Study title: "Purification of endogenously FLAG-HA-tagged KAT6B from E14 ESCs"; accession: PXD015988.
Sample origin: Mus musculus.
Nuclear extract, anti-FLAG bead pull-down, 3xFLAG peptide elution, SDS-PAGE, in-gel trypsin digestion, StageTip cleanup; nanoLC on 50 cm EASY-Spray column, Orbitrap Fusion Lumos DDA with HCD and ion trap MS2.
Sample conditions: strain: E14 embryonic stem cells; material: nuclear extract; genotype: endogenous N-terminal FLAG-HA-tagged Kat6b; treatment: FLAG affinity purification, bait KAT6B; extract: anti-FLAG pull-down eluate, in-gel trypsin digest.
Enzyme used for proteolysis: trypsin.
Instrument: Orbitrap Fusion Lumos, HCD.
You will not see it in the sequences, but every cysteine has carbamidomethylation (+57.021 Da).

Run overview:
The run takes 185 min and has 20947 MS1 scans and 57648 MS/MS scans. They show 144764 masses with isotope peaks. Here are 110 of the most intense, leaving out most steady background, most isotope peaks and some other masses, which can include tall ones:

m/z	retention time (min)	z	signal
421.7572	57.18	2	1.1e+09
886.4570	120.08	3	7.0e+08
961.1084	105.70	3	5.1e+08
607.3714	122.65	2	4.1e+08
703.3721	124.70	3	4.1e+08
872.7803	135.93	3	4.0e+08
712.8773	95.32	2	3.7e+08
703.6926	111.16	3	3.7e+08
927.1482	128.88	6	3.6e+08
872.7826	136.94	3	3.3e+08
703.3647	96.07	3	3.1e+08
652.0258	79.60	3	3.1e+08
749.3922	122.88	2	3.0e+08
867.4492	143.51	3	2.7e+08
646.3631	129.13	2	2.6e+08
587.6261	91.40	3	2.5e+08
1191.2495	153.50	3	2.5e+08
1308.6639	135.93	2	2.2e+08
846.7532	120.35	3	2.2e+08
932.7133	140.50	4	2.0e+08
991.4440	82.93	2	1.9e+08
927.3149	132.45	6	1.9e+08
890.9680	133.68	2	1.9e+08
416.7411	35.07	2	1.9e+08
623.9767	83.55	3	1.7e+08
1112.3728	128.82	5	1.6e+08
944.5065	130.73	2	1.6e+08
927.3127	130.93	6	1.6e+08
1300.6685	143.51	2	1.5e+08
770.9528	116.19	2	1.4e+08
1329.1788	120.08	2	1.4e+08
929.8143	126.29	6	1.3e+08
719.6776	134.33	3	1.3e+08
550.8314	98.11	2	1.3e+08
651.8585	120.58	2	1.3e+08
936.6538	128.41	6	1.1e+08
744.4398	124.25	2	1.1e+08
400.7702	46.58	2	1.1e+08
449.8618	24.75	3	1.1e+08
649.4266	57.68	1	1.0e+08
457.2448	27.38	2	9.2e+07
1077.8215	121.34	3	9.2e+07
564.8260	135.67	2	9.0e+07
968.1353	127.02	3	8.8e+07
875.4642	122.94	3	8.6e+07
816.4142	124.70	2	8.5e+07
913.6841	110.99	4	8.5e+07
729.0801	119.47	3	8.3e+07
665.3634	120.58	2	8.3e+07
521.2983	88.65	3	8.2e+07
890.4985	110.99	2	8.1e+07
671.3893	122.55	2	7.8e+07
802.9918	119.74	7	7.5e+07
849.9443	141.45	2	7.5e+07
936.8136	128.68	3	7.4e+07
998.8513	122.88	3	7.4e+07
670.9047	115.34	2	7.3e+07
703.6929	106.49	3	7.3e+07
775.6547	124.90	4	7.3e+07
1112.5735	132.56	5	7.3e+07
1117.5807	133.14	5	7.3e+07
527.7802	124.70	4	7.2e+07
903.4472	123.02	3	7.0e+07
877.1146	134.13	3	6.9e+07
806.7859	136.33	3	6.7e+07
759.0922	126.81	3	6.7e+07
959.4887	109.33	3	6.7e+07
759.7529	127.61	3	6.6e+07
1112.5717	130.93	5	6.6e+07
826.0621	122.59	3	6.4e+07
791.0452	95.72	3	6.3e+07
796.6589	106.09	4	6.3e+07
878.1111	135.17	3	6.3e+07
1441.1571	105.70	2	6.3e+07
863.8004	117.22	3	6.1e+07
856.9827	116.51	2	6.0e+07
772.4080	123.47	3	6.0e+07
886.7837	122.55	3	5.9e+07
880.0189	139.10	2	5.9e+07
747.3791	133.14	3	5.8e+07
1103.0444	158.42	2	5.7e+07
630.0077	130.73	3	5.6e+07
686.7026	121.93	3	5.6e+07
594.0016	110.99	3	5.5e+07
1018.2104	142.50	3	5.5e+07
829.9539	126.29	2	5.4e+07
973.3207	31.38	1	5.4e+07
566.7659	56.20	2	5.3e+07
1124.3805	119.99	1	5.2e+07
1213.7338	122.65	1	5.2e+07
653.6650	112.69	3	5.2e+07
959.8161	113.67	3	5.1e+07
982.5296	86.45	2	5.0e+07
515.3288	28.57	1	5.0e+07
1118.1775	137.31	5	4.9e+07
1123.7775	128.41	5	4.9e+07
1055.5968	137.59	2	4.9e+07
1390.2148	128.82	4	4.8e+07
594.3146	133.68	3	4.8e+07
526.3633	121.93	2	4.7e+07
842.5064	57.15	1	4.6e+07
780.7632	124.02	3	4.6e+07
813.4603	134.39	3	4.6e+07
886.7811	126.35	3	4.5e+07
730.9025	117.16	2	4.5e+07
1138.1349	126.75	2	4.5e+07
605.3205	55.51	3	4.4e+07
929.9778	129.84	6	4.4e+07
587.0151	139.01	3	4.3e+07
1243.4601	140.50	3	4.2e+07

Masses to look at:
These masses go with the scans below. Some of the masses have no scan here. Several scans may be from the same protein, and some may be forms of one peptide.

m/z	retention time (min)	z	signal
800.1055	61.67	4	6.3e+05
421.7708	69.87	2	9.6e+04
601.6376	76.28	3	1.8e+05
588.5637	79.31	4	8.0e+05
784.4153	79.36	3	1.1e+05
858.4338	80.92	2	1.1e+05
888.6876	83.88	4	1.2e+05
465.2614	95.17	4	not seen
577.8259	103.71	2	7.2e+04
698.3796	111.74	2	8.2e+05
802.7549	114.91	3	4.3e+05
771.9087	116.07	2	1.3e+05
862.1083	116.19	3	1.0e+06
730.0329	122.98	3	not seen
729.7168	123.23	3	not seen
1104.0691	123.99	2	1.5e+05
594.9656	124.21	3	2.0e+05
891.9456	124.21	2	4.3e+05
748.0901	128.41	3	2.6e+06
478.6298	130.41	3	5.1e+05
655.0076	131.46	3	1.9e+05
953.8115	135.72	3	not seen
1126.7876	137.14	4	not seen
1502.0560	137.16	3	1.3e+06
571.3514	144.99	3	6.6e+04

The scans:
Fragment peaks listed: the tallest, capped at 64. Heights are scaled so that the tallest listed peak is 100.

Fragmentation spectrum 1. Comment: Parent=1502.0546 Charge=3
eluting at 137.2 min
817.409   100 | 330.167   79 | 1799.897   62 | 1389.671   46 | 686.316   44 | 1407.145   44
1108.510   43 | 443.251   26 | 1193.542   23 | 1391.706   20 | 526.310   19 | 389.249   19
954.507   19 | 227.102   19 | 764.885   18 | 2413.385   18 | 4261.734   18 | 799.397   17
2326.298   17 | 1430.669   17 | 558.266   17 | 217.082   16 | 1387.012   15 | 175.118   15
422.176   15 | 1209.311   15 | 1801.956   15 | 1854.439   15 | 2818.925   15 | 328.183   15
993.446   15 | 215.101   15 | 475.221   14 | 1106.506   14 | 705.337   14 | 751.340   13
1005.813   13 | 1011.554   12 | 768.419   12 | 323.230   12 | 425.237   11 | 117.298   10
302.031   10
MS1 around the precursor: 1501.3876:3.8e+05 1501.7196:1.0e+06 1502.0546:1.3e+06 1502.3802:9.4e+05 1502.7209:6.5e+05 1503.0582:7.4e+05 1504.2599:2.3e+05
Suggested sequence: TDLLLDNESQGSGVFLPELEEPEYCNAQNTALWELHTLR as its M+2 isotope (prob. 40%); else TDLLLDN(deam)ESQGSGVFLPELEEPEYCNAQNTALWELHTLR as its M+1 isotope (prob. 15%)
A deamidated peptide is hard to tell from a heavier isotope of the unmodified one.
From: Nucleolar complex protein 3 homolog (Noc3l, Q8VI84), if the peptide is right
Identified fragments under the best match:
175.118  y(1)
389.249  y(3)
526.310  y(4)
954.507  y(7)
1108.510  y(18)^2+
1407.145  y(23)^2+
217.082  b(2)
330.167  b(3)
443.251  b(4)
425.237  b(4)-H2O

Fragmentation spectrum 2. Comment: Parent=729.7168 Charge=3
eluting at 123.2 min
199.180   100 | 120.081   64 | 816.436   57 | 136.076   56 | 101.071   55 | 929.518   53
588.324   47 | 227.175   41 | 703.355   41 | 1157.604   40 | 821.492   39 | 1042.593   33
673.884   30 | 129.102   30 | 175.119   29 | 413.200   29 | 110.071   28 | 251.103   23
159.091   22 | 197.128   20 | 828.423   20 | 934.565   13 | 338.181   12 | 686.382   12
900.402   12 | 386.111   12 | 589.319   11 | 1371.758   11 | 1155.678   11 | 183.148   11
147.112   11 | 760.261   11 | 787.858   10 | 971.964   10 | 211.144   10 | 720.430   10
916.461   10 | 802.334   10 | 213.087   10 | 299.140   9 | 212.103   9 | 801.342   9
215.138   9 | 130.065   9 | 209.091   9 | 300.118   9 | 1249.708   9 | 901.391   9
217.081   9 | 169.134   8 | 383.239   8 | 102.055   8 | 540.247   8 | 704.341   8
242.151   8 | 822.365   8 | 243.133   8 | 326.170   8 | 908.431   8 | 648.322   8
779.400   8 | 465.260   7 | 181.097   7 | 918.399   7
Suggested sequence: LLQNCWSELLILDHIYR as its M+1 isotope (prob. 95%)
From: Nuclear receptor subfamily 5 group A member 2 (Nr5a2, P45448)
Identified fragments:
175.119  y(1)
338.181  y(2)
588.324  y(4)
703.355  y(5)
816.436  y(6)
929.518  y(7)
465.260  y(7)^2+
1042.593  y(8)
1155.678  y(9)
1371.758  y(11)
686.382  y(11)^2+
916.461  y(14)^2+
227.175  b(2)
199.180  a(2)
215.138  EL-CO internal
217.081  SE internal
242.151  LQ internal
243.133  EL internal
101.071  immonium Q
102.055  immonium E
110.071  immonium H
136.076  immonium Y
159.091  immonium W

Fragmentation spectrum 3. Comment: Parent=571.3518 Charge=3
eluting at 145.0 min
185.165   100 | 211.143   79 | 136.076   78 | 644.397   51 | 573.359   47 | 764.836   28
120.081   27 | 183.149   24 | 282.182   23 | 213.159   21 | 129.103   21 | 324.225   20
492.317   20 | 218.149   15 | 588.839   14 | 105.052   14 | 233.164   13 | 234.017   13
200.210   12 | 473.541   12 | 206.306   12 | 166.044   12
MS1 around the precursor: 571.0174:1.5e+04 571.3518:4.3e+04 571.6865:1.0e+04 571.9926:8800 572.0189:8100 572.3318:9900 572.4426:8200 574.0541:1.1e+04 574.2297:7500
Suggested sequence: VIPILPALSYALLEAK as its M+1 isotope (prob. 90%)
From: Protein TASOR 2 (Tasor2, Q5DTT3)
Identified fragments:
218.149  y(2)
573.359  y(5)
644.397  y(6)
213.159  b(2)
129.103  y(1)-H2O
185.165  a(2)
183.149  IP-CO internal
211.143  IP internal
282.182  LPA internal
492.317  PILPA internal
136.076  immonium Y

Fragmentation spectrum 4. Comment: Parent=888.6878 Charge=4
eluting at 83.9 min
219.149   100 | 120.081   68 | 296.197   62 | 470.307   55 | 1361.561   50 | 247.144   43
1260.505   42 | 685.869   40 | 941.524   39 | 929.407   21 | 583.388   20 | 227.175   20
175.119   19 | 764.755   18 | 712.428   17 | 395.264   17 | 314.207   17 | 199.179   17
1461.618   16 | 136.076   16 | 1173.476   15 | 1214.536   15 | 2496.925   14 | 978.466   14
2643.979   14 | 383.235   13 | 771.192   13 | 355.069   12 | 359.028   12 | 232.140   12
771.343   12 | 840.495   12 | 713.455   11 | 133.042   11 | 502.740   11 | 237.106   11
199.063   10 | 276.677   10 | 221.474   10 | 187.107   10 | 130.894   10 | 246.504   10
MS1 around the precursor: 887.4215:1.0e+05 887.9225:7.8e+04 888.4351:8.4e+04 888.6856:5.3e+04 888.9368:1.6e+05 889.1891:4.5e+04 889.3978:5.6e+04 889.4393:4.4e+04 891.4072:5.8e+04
Suggested sequence: FVSSSDSAQCTYHAKPVSVEPGFQTQEIPVVR as its M+1 isotope (prob. 90%)
From: Protein TASOR 2 (Tasor2, Q5DTT3)
Identified fragments:
175.119  y(1)
470.307  y(4)
583.388  y(5)
712.428  y(6)
840.495  y(7)
941.524  y(8)
685.869  y(12)^2+
247.144  b(2)
219.149  a(2)
187.107  VS internal
296.197  PVV internal
120.081  immonium F
133.042  immonium C(cam)
136.076  immonium Y

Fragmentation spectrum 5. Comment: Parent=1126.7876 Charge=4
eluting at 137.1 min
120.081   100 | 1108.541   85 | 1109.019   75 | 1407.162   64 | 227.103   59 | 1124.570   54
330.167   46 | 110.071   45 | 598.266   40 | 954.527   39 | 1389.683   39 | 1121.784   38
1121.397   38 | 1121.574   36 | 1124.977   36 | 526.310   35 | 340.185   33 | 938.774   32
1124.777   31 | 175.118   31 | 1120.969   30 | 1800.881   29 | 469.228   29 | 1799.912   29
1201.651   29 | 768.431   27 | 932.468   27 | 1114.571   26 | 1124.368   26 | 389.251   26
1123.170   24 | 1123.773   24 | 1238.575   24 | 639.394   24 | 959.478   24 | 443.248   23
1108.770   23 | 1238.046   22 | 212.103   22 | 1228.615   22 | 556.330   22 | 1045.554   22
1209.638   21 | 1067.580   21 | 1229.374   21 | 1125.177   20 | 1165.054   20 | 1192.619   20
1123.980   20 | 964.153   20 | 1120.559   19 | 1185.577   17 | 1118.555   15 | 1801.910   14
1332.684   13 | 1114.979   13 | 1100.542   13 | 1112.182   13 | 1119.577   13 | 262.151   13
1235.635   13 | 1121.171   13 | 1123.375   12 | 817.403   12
Suggested sequence: TDLLLDN(deam)ESQGSGVFLPELEEPEYCNAQNTALWELHTLR as its M+1 isotope (prob. 35%); else TDLLLDNESQGSGVFLPELEEPEYCNAQNTALWELHTLR as its M+2 isotope (prob. 35%); else TDLLLDNESQ(deam)GSGVFLPELEEPEYCNAQNTALWELHTLR as its M+1 isotope (prob. 10%)
A deamidated peptide is hard to tell from a heavier isotope of the unmodified one.
From: Nucleolar complex protein 3 homolog (Noc3l, Q8VI84), if the peptide is right
Identified fragments under the best match:
175.118  y(1)
389.251  y(3)
526.310  y(4)
639.394  y(5)
768.431  y(6)
954.527  y(7)
1067.580  y(8)
1108.541  y(18)^2+
1407.162  y(23)^2+
330.167  b(3)
443.248  b(4)
556.330  b(5)
340.185  LPE internal
469.228  PELE internal
110.071  immonium H
120.081  immonium F

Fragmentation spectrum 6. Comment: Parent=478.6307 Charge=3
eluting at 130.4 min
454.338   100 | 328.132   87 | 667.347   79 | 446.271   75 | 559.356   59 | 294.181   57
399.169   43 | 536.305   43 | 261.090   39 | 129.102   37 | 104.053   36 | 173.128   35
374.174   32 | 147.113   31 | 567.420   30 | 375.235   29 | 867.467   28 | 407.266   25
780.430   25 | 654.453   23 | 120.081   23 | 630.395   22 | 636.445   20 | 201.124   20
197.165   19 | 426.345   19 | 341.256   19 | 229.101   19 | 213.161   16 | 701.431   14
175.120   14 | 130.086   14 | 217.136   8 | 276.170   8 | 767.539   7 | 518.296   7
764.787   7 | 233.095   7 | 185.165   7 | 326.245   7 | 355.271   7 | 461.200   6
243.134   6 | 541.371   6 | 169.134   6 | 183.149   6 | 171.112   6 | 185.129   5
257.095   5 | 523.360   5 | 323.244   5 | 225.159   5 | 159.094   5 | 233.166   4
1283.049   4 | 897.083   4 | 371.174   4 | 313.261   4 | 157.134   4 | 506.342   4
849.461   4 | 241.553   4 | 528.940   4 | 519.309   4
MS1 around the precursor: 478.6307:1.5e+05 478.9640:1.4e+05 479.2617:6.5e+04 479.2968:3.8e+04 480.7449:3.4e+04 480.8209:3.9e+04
Suggested sequence: KLVIISLMELFK (prob. 99%)
From: Nucleolar complex protein 3 homolog (Noc3l, Q8VI84)
Identified fragments:
147.113  y(1)
294.181  y(2)
407.266  y(3)
536.305  y(4)
667.347  y(5)
780.430  y(6)
867.467  y(7)
341.256  b(3)
454.338  b(4)
567.420  b(5)
654.453  b(6)
767.539  b(7)
129.102  y(1)-H2O
130.086  y(1)-NH3
276.170  y(2)-H2O
518.296  y(4)-H2O
849.461  y(7)-H2O
225.159  b(2)-NH3
323.244  b(3)-H2O
636.445  b(6)-H2O
313.261  a(3)
426.345  a(4)
173.128  IS-CO internal
185.165  LV-CO internal
201.124  IS internal
213.161  LV internal
233.095  ME-CO internal
243.134  EL internal
261.090  ME internal
326.245  LVI internal
374.174  LME internal
104.053  immonium M
120.081  immonium F

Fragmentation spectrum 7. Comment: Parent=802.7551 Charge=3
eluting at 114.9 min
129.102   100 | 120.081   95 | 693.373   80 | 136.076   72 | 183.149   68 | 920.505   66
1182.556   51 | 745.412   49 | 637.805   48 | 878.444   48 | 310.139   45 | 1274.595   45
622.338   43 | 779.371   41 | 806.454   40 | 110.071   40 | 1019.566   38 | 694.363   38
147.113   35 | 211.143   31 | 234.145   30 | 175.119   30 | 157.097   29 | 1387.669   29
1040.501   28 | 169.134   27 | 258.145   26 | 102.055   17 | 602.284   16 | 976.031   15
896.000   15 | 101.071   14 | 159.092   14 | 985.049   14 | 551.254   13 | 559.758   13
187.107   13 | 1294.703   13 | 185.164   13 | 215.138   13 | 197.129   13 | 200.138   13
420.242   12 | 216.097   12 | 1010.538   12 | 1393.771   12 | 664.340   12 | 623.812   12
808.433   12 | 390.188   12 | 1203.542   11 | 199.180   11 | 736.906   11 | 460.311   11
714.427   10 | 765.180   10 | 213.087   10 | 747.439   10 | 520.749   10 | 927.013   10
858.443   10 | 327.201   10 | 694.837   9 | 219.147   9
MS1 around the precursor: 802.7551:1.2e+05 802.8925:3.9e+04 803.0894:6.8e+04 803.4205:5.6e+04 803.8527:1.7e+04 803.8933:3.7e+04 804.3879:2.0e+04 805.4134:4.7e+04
Suggested sequence: GVTEDDGRPIYALVNLATTSVSK (prob. 99%)
From: Non-structural maintenance of chromosomes element 1 homolog (Nsmce1, Q9D720)
Identified fragments:
147.113  y(1)
234.145  y(2)
420.242  y(4)
622.338  y(6)
693.373  y(7)
806.454  y(8)
920.505  y(9)
1019.566  y(10)
1010.538  y(19)^2+
157.097  b(2)
258.145  b(3)
1040.501  b(10)
520.749  b(10)^2+
1203.542  b(11)
602.284  b(11)^2+
1274.595  b(12)
637.805  b(12)^2+
1387.669  b(13)
129.102  a(2)
183.149  PI-CO internal
187.107  SV internal
211.143  PI internal
327.201  LVN internal
102.055  immonium E
136.076  immonium Y

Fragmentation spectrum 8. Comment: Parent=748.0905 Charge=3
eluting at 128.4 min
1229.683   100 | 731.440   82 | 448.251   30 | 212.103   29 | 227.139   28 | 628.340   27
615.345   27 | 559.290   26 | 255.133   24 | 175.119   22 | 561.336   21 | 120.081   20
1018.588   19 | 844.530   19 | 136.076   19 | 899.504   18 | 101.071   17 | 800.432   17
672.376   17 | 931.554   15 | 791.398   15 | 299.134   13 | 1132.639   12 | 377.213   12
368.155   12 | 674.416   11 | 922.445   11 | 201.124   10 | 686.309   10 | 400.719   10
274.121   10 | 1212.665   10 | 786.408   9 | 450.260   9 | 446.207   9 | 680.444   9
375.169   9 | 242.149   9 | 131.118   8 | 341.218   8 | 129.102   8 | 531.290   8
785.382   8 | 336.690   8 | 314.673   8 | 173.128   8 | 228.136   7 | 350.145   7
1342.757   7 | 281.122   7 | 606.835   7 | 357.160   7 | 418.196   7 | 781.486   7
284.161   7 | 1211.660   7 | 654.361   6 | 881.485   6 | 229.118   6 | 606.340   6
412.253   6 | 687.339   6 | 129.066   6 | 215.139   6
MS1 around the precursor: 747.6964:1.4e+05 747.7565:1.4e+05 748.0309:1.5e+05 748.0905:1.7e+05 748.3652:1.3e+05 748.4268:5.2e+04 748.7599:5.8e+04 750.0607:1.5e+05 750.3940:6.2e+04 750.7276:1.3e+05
Suggested sequence: LCTLALQVLPNSSIGLLATTR as its M+1 isotope (prob. 99%)
From: Nucleolar complex protein 3 homolog (Noc3l, Q8VI84)
Identified fragments:
175.119  y(1)
377.213  y(3)
448.251  y(4)
561.336  y(5)
674.416  y(6)
731.440  y(7)
844.530  y(8)
931.554  y(9)
1018.588  y(10)
1132.639  y(11)
1229.683  y(12)
615.345  y(12)^2+
1342.757  y(13)
274.121  b(2)
375.169  b(3)
559.290  b(5)
672.376  b(6)
800.432  b(7)
899.504  b(8)
1212.665  y(12)-NH3
606.340  y(12)-H2O^2+
606.835  y(12)-NH3^2+
357.160  b(3)-H2O
654.361  b(6)-H2O
881.485  b(8)-H2O
173.128  SI-CO internal
201.124  SI internal
212.103  PN internal
215.139  TL internal
228.136  QV internal
242.149  LQ internal
281.122  PNS-H2O internal
299.134  PNS internal
341.218  LQV internal
412.253  ALQV internal
446.207  CTLA internal
101.071  immonium Q

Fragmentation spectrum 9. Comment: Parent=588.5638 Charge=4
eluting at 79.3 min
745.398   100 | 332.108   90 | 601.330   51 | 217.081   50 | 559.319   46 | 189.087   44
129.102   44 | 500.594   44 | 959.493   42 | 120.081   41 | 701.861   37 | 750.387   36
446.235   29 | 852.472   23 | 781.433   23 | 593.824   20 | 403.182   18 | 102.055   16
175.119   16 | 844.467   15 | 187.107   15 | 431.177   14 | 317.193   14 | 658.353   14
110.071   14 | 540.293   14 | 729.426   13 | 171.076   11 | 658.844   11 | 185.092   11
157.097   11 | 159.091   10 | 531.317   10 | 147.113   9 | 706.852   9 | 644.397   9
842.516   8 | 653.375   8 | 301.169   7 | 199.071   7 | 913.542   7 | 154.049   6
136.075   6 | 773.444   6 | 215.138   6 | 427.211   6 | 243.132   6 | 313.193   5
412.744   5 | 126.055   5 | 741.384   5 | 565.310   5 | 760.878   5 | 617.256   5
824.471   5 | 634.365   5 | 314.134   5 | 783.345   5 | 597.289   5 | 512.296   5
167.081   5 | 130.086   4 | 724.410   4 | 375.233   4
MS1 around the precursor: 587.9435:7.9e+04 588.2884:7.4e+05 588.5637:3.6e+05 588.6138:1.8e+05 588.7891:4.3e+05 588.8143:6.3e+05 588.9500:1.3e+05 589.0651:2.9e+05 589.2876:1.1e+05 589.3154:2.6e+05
Suggested sequence: FAAHLLAGAPSEGSEALKPELSR (prob. 99%)
From: Nucleolar complex protein 3 homolog (Noc3l, Q8VI84)
Identified fragments:
175.119  y(1)
375.233  y(3)
601.330  y(5)
301.169  y(5)^2+
729.426  y(6)
842.516  y(7)
913.542  y(8)
565.310  y(10)^2+
593.824  y(11)^2+
658.353  y(12)^2+
701.861  y(13)^2+
750.387  y(14)^2+
500.594  y(14)^3+
427.211  b(4)
540.293  b(5)
653.375  b(6)
724.410  b(7)
781.433  b(8)
852.472  b(9)
741.384  y(14)-H2O^2+
512.296  a(5)
824.471  a(9)
314.134  PSE internal
102.055  immonium E
110.071  immonium H
120.081  immonium F

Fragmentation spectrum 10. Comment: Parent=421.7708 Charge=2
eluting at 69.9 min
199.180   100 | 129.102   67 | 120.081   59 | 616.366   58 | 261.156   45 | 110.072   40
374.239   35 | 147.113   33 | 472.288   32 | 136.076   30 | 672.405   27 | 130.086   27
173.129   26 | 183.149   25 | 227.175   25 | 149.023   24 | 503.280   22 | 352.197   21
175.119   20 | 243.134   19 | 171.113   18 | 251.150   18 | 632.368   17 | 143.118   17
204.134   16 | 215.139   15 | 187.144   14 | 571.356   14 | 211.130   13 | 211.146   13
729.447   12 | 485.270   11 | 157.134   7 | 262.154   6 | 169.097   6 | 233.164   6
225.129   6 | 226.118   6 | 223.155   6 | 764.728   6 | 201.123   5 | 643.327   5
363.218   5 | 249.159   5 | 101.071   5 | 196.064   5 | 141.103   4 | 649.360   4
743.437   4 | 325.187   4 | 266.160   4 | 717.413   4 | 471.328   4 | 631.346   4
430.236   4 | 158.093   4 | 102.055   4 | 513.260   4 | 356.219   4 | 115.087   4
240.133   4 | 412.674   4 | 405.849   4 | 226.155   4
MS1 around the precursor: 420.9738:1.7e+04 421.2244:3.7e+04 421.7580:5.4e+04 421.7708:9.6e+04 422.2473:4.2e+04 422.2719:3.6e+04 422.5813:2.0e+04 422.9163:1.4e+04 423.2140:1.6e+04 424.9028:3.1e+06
Suggested sequence: IILELNK (prob. 65%); else LLLEINK (prob. 35%)
The I/L forms fit the peaks equally well.
From: Protein TASOR 2 (Tasor2, Q5DTT3) (or a close relative)
Identified fragments under the best match:
147.113  y(1)
261.156  y(2)
374.239  y(3)
503.280  y(4)
616.366  y(5)
729.447  y(6)
227.175  b(2)
129.102  y(1)-H2O
130.086  y(1)-NH3
485.270  y(4)-H2O
199.180  a(2)
356.219  ILE internal
102.055  immonium E

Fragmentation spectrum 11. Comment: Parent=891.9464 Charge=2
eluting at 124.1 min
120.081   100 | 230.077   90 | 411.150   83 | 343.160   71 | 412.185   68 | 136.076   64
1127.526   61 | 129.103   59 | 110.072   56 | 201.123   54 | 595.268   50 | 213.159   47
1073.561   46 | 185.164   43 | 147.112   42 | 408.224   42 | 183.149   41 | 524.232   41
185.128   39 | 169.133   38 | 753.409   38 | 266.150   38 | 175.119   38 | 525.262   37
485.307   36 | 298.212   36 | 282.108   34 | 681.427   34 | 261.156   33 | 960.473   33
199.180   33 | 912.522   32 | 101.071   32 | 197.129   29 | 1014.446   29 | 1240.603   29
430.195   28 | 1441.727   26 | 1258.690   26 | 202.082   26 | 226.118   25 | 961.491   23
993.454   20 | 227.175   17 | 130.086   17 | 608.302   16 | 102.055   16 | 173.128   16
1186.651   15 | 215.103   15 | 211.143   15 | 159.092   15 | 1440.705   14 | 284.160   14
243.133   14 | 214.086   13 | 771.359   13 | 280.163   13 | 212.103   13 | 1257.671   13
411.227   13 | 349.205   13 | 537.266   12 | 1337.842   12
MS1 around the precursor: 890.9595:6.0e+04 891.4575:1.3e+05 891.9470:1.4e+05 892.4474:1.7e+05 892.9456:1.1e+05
Suggested sequence: NDISLILNEYAEFNK (prob. 99%)
From: Protein TASOR 2 (Tasor2, Q5DTT3)
Identified fragments:
147.112  y(1)
261.156  y(2)
408.224  y(3)
537.266  y(4)
608.302  y(5)
771.359  y(6)
1014.446  y(8)
1127.526  y(9)
1240.603  y(10)
230.077  b(2)
343.160  b(3)
430.195  b(4)
129.103  y(1)-H2O
130.086  y(1)-NH3
412.185  b(4)-H2O
525.262  b(5)-H2O
202.082  a(2)
102.055  immonium E
120.081  immonium F
136.076  immonium Y

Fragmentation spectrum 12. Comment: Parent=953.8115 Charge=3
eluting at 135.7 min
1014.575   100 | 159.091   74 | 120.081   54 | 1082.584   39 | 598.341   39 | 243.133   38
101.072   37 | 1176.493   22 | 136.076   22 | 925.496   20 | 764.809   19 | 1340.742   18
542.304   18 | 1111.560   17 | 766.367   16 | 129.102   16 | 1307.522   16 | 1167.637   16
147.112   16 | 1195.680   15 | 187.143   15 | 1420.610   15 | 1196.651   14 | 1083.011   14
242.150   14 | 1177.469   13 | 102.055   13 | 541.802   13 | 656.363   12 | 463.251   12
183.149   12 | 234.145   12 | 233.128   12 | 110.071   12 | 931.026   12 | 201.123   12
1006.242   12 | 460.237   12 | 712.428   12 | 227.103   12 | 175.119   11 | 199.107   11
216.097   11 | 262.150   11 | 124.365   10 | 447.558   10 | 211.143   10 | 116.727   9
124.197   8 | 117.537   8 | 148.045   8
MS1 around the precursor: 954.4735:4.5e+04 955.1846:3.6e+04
Suggested sequence: RLNSLQELQLLEIMCSYFQEQSK as its M+2 isotope (prob. 90%)
From: Integrator complex subunit 15 (Ints15, Q8BGA7)
Identified fragments:
147.112  y(1)
234.145  y(2)
766.367  y(6)
1176.493  y(9)
1307.522  y(10)
1420.610  y(11)
1082.584  b(9)
541.802  b(9)^2+
1195.680  b(10)
598.341  b(10)^2+
129.102  y(1)-H2O
1111.560  b(18)-NH3^2+
101.072  immonium Q
102.055  immonium E
120.081  immonium F
136.076  immonium Y
542.304  b(9)^2+ M+1

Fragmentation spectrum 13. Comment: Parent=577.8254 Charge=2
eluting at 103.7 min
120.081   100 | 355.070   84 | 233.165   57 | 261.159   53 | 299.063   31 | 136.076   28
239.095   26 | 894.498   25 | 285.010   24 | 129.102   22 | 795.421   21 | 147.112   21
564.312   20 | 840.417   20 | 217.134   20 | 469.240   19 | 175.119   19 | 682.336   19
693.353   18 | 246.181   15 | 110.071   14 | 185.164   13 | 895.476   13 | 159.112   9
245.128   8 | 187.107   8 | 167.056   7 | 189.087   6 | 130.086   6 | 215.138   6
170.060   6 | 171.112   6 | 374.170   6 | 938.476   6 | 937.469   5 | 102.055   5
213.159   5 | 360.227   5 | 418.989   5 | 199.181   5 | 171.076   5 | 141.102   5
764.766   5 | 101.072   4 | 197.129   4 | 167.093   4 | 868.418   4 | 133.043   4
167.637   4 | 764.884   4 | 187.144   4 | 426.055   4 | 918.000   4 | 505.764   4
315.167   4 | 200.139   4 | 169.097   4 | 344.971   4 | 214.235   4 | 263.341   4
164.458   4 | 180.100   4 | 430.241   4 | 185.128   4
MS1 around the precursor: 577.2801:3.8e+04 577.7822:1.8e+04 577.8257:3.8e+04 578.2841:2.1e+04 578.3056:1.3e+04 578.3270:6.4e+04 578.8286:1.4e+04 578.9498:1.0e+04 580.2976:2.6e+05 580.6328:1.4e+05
Suggested sequence: FLVLFSSDVK (prob. 99%)
From: Nuclear receptor subfamily 5 group A member 2 (Nr5a2, P45448)
Identified fragments:
147.112  y(1)
246.181  y(2)
682.336  y(6)
795.421  y(7)
894.498  y(8)
261.159  b(2)
360.227  b(3)
129.102  y(1)-H2O
130.086  y(1)-NH3
233.165  a(2)
120.081  immonium F

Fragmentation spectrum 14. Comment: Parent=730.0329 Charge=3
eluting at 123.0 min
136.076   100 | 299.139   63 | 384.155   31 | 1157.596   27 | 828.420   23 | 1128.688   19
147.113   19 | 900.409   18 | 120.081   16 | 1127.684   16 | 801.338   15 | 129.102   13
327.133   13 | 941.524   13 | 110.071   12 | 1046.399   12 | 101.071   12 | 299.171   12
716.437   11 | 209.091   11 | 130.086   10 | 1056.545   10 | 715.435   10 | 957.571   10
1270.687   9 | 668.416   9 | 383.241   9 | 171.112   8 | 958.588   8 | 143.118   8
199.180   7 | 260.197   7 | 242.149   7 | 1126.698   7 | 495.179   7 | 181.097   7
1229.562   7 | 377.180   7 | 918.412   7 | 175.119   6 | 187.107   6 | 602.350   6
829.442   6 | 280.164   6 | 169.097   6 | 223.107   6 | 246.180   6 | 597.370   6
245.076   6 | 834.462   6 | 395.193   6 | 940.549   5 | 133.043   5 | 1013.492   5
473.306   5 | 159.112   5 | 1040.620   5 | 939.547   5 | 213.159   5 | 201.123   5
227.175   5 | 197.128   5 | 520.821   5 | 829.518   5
Suggested sequence: QPVSYEDVITDLCATLHVK (prob. 99%)
From: Protein TASOR 2 (Tasor2, Q5DTT3)
Identified fragments:
147.113  y(1)
246.180  y(2)
383.241  y(3)
597.370  y(5)
668.416  y(6)
941.524  y(8)
1056.545  y(9)
1157.596  y(10)
1270.687  y(11)
918.412  b(8)
129.102  y(1)-H2O
130.086  y(1)-NH3
209.091  b(2)-NH3
395.193  b(4)-NH3
801.338  b(7)-H2O
900.409  b(8)-H2O
1013.492  b(9)-H2O
1229.562  b(11)-H2O
101.071  a(1)
159.112  VS-CO internal
169.097  VS-H2O internal
187.107  VS internal
197.128  PV internal
213.159  VI internal
245.076  ED internal
110.071  immonium H
133.043  immonium C(cam)
136.076  immonium Y

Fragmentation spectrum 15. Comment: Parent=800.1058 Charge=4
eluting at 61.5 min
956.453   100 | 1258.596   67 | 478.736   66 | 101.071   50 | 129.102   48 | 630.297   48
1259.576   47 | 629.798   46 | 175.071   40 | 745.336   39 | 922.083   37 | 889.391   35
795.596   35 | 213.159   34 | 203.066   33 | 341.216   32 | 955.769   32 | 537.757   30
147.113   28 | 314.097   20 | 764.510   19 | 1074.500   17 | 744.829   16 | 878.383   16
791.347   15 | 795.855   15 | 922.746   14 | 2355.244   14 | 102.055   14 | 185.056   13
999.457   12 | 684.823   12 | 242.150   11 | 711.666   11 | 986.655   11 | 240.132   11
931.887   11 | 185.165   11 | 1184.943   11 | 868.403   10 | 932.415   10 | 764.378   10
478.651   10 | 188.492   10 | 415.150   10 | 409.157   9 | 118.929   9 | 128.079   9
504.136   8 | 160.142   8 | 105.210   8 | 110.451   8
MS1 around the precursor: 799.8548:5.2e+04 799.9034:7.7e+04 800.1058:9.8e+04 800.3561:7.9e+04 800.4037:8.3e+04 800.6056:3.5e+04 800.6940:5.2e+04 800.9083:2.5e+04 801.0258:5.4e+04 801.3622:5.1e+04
Suggested sequence: no peptide assigned

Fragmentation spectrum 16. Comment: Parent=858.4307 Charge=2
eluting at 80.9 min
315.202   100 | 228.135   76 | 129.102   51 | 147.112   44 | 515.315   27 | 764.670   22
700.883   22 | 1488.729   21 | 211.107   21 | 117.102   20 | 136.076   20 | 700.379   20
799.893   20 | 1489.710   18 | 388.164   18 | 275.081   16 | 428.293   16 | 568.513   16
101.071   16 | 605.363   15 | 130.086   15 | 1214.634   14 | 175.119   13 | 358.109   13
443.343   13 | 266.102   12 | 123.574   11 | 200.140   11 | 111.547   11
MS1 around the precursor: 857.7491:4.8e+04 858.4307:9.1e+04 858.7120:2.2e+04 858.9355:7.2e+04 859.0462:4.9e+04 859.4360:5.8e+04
Suggested sequence: VQCNTELNELSLPAK (prob. 90%)
From: Protein TASOR 2 (Tasor2, Q5DTT3)
Identified fragments:
147.112  y(1)
315.202  y(3)
428.293  y(4)
515.315  y(5)
1488.729  y(13)
228.135  b(2)
388.164  b(3)
129.102  y(1)-H2O
130.086  y(1)-NH3
799.893  y(14)-H2O^2+
211.107  b(2)-NH3
200.140  a(2)
275.081  CN internal
101.071  immonium Q

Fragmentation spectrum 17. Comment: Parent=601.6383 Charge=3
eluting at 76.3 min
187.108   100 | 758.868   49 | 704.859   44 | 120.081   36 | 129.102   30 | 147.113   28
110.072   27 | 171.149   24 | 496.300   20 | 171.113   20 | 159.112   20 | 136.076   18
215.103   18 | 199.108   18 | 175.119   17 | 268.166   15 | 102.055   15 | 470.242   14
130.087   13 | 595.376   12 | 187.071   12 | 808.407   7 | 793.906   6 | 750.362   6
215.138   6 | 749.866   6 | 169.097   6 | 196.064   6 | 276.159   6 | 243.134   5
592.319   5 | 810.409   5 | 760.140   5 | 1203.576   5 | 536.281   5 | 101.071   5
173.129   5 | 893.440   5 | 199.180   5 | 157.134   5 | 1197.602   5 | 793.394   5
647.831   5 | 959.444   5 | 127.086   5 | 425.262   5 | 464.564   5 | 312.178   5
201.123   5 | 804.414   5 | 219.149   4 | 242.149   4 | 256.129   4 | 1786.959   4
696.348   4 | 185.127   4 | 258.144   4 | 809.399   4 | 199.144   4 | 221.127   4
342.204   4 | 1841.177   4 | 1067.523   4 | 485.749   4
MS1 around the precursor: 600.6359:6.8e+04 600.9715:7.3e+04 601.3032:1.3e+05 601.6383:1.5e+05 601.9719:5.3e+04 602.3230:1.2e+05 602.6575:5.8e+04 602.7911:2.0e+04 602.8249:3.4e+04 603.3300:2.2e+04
Suggested sequence: VSVPSEHSENLSFLEK as its M+1 isotope (prob. 85%)
From: Protein TASOR 2 (Tasor2, Q5DTT3)
Identified fragments:
147.113  y(1)
276.159  y(2)
312.178  y(5)^2+
758.868  y(13)^2+
808.407  y(14)^2+
187.108  b(2)
129.102  y(1)-H2O
130.087  y(1)-NH3
258.144  y(2)-H2O
749.866  y(13)-H2O^2+
750.362  y(13)-NH3^2+
169.097  b(2)-H2O
268.166  b(3)-H2O
159.112  a(2)
173.129  LS-CO internal
201.123  LS internal
215.138  LE-CO internal
243.134  LE internal
102.055  immonium E
110.072  immonium H
120.081  immonium F

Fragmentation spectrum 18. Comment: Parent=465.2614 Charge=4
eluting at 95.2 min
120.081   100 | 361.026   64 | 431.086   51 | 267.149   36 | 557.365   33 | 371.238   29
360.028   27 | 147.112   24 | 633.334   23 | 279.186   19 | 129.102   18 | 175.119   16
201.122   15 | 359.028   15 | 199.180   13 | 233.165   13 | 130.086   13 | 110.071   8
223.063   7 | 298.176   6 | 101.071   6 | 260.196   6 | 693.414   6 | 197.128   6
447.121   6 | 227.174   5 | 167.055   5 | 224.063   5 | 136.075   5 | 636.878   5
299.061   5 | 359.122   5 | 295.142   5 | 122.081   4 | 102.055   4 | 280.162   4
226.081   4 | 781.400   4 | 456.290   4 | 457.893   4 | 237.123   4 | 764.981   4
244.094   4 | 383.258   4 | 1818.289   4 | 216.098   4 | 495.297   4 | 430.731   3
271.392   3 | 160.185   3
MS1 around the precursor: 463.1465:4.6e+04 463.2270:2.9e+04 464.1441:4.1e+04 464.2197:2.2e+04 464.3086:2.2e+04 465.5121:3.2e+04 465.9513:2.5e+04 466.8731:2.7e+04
Suggested sequence: NEDIISHLHQIPSLLK as its M+1 isotope (prob. 90%)
From: Protein TASOR 2 (Tasor2, Q5DTT3)
Identified fragments:
147.112  y(1)
260.196  y(2)
557.365  y(5)
279.186  y(5)^2+
636.878  y(11)^2+
693.414  y(12)^2+
244.094  b(2)
359.122  b(3)
129.102  y(1)-H2O
130.086  y(1)-NH3
226.081  b(2)-H2O
216.098  a(2)
101.071  immonium Q
102.055  immonium E
110.071  immonium H

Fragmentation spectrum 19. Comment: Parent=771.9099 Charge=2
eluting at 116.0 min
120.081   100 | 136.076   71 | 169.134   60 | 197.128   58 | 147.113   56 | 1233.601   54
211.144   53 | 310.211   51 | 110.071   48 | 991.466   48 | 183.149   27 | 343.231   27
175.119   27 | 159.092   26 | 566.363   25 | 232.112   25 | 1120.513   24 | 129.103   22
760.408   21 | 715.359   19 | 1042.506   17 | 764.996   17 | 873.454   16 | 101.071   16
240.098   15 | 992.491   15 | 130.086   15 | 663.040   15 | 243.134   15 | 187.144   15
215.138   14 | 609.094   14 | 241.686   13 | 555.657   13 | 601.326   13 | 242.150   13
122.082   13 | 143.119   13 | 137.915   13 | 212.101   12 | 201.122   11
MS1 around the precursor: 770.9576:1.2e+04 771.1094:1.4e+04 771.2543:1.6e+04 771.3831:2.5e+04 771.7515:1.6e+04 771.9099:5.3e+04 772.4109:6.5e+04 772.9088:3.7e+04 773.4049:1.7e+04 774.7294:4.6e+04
Suggested sequence: IPVLECAASWLQR (prob. 99%)
From: Integrator complex subunit 15 (Ints15, Q8BGA7)
Identified fragments:
175.119  y(1)
760.408  y(6)
991.466  y(8)
1120.513  y(9)
1233.601  y(10)
715.359  y(12)^2+
211.144  b(2)
310.211  b(3)
183.149  a(2)
101.071  immonium Q
159.092  immonium W

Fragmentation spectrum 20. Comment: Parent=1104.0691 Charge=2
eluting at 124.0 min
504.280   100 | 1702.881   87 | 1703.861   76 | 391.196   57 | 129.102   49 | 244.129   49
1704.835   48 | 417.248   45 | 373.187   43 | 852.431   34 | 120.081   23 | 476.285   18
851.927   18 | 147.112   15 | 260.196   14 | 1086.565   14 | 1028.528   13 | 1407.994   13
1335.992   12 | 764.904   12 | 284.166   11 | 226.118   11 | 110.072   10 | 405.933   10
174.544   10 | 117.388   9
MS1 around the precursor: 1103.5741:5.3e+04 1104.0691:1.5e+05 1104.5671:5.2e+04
Suggested sequence: DKFLPGDSFLNEDLNQLIK as its M+1 isotope (prob. 90%)
From: Nucleolar complex protein 3 homolog (Noc3l, Q8VI84)
Identified fragments:
147.112  y(1)
260.196  y(2)
1086.565  y(9)
851.927  y(15)^2+
244.129  b(2)
391.196  b(3)
504.280  b(4)
129.102  y(1)-H2O
226.118  b(2)-H2O
373.187  b(3)-H2O
476.285  a(4)
120.081  immonium F
852.431  y(15)^2+ M+1

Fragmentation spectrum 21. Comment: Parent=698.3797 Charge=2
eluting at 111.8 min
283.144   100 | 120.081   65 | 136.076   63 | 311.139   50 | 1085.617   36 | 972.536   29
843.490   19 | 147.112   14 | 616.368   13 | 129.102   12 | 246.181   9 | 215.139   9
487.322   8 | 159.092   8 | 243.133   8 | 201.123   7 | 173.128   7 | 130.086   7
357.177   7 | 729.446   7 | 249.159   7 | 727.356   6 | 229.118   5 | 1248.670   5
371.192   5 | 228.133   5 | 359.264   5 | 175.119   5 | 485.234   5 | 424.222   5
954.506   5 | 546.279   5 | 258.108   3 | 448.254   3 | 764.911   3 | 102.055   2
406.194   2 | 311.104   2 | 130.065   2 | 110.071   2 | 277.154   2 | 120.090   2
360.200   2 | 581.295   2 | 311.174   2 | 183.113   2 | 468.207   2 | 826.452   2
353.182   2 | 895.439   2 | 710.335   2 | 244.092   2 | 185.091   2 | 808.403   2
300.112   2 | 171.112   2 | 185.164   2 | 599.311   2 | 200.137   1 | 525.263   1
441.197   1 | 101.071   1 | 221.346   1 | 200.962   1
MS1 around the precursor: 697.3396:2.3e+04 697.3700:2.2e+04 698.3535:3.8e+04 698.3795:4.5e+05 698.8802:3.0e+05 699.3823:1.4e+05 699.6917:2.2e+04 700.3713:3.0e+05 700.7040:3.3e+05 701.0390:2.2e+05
Suggested sequence: FYLENLEQIVK (prob. 99%)
From: Nucleolar complex protein 3 homolog (Noc3l, Q8VI84)
Identified fragments:
147.112  y(1)
246.181  y(2)
359.264  y(3)
487.322  y(4)
616.368  y(5)
729.446  y(6)
843.490  y(7)
972.536  y(8)
1085.617  y(9)
1248.670  y(10)
311.139  b(2)
424.222  b(3)
129.102  y(1)-H2O
130.086  y(1)-NH3
283.144  a(2)
200.137  NL-CO internal
215.139  LE-CO internal
228.133  NL internal
243.133  LE internal
244.092  EN internal
249.159  YL-CO internal
258.108  EQ internal
277.154  YL internal
353.182  LEQ-H2O internal
357.177  LEN internal
371.192  LEQ internal
406.194  YLE internal
485.234  NLEQ internal
101.071  immonium Q
102.055  immonium E
120.081  immonium F
136.076  immonium Y

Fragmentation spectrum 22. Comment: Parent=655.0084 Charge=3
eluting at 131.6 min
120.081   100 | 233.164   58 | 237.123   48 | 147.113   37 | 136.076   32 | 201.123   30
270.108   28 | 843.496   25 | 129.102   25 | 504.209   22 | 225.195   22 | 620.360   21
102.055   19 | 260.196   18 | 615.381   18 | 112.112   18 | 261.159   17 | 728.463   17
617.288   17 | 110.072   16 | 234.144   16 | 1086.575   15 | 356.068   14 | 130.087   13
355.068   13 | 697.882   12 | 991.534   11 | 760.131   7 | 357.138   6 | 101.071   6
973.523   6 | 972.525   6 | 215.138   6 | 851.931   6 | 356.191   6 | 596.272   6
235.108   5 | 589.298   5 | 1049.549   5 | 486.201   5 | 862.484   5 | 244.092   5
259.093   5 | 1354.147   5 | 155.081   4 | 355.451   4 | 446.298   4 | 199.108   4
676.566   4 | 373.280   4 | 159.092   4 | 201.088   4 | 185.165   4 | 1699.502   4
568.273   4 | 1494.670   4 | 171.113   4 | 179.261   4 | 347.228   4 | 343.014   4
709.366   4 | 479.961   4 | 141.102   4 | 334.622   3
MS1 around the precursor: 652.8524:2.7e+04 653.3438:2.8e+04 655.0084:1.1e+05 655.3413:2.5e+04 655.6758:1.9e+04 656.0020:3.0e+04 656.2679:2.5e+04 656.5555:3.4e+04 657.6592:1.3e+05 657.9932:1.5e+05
Suggested sequence: FLPGDSFLNEDLNQLIK (prob. 99%)
From: Nucleolar complex protein 3 homolog (Noc3l, Q8VI84)
Identified fragments:
147.113  y(1)
260.196  y(2)
373.280  y(3)
615.381  y(5)
728.463  y(6)
843.496  y(7)
972.525  y(8)
1086.575  y(9)
851.931  y(15)^2+
261.159  b(2)
617.288  b(6)
129.102  y(1)-H2O
130.087  y(1)-NH3
233.164  a(2)
589.298  a(6)
155.081  PG internal
235.108  SF internal
244.092  NE internal
270.108  PGD internal
356.191  LNQ internal
357.138  PGDS internal
504.209  PGDSF internal
101.071  immonium Q
102.055  immonium E
120.081  immonium F
973.523  y(8) M+1
Apparently also in the isolation window: TYPTSFYLEEISSVISK [z=3] - y(2) 234.144, y(3) 347.228, y(4) 446.298, y(6) 620.360, y(8) 862.484, y(9) 991.534

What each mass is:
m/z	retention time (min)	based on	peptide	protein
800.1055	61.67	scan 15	not assigned	-
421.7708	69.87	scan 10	IILELNK (I or L uncertain)	Tasor2 (or a close relative)
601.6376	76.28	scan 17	VSVPSEHSENLSFLEK as its M+1 isotope	Tasor2
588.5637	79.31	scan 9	FAAHLLAGAPSEGSEALKPELSR	Noc3l
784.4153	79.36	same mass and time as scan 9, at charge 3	FAAHLLAGAPSEGSEALKPELSR	Noc3l
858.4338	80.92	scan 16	VQCNTELNELSLPAK	Tasor2
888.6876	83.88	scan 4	FVSSSDSAQCTYHAKPVSVEPGFQTQEIPVVR as its M+1 isotope	Tasor2
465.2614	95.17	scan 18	NEDIISHLHQIPSLLK as its M+1 isotope	Tasor2
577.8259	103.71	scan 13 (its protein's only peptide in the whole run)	FLVLFSSDVK	Nr5a2 (rests on one peptide)
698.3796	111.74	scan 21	FYLENLEQIVK	Noc3l
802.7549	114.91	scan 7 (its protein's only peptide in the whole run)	GVTEDDGRPIYALVNLATTSVSK	Nsmce1 (rests on one peptide)
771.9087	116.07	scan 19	IPVLECAASWLQR	Ints15
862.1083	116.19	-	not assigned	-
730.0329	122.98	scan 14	QPVSYEDVITDLCATLHVK	Tasor2
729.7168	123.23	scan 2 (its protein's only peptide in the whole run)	LLQNCWSELLILDHIYR as its M+1 isotope	Nr5a2 (rests on one peptide)
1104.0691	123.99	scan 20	DKFLPGDSFLNEDLNQLIK as its M+1 isotope	Noc3l
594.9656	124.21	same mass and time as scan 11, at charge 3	NDISLILNEYAEFNK	Tasor2
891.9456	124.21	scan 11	NDISLILNEYAEFNK	Tasor2
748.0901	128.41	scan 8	LCTLALQVLPNSSIGLLATTR as its M+1 isotope	Noc3l
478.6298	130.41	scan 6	KLVIISLMELFK	Noc3l
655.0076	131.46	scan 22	FLPGDSFLNEDLNQLIK	Noc3l
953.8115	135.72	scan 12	RLNSLQELQLLEIMCSYFQEQSK as its M+2 isotope	Ints15
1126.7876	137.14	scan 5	TDLLLDN(deam)ESQGSGVFLPELEEPEYCNAQNTALWELHTLR as its M+1 isotope (only a guess)	Noc3l, if the peptide is right
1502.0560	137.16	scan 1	TDLLLDNESQGSGVFLPELEEPEYCNAQNTALWELHTLR as its M+2 isotope (only a guess)	Noc3l, if the peptide is right
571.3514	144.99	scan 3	VIPILPALSYALLEAK as its M+1 isotope	Tasor2

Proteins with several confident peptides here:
- Scans 2 and 13: 2 peptides of Nuclear receptor subfamily 5 group A member 2 (Nr5a2, P45448). These scans cover residues 396-412 and 472-481 of its 560 residues.
- Scans 3, 4, 10, 11, 14, 16, 17 and 18: 8 peptides of Protein TASOR 2 (Tasor2, Q5DTT3). These scans cover residues 8-14, 177-192, 1470-1500, 1624-1655, 2060-2074, 2106-2124 and 2187-2202 of its 2382 residues. 1 of the peptides could also come from a close relative.
- Scans 6, 8, 9, 20, 21 and 22: 6 peptides of Nucleolar complex protein 3 homolog (Noc3l, Q8VI84). These scans cover residues 255-266, 306-316, 629-649, 706-728 and 758-776 of its 807 residues. Scans 1 and 5 may belong here too.
- Scans 12 and 19: 2 peptides of Integrator complex subunit 15 (Ints15, Q8BGA7). These scans cover residues 65-87 and 127-139 of its 448 residues.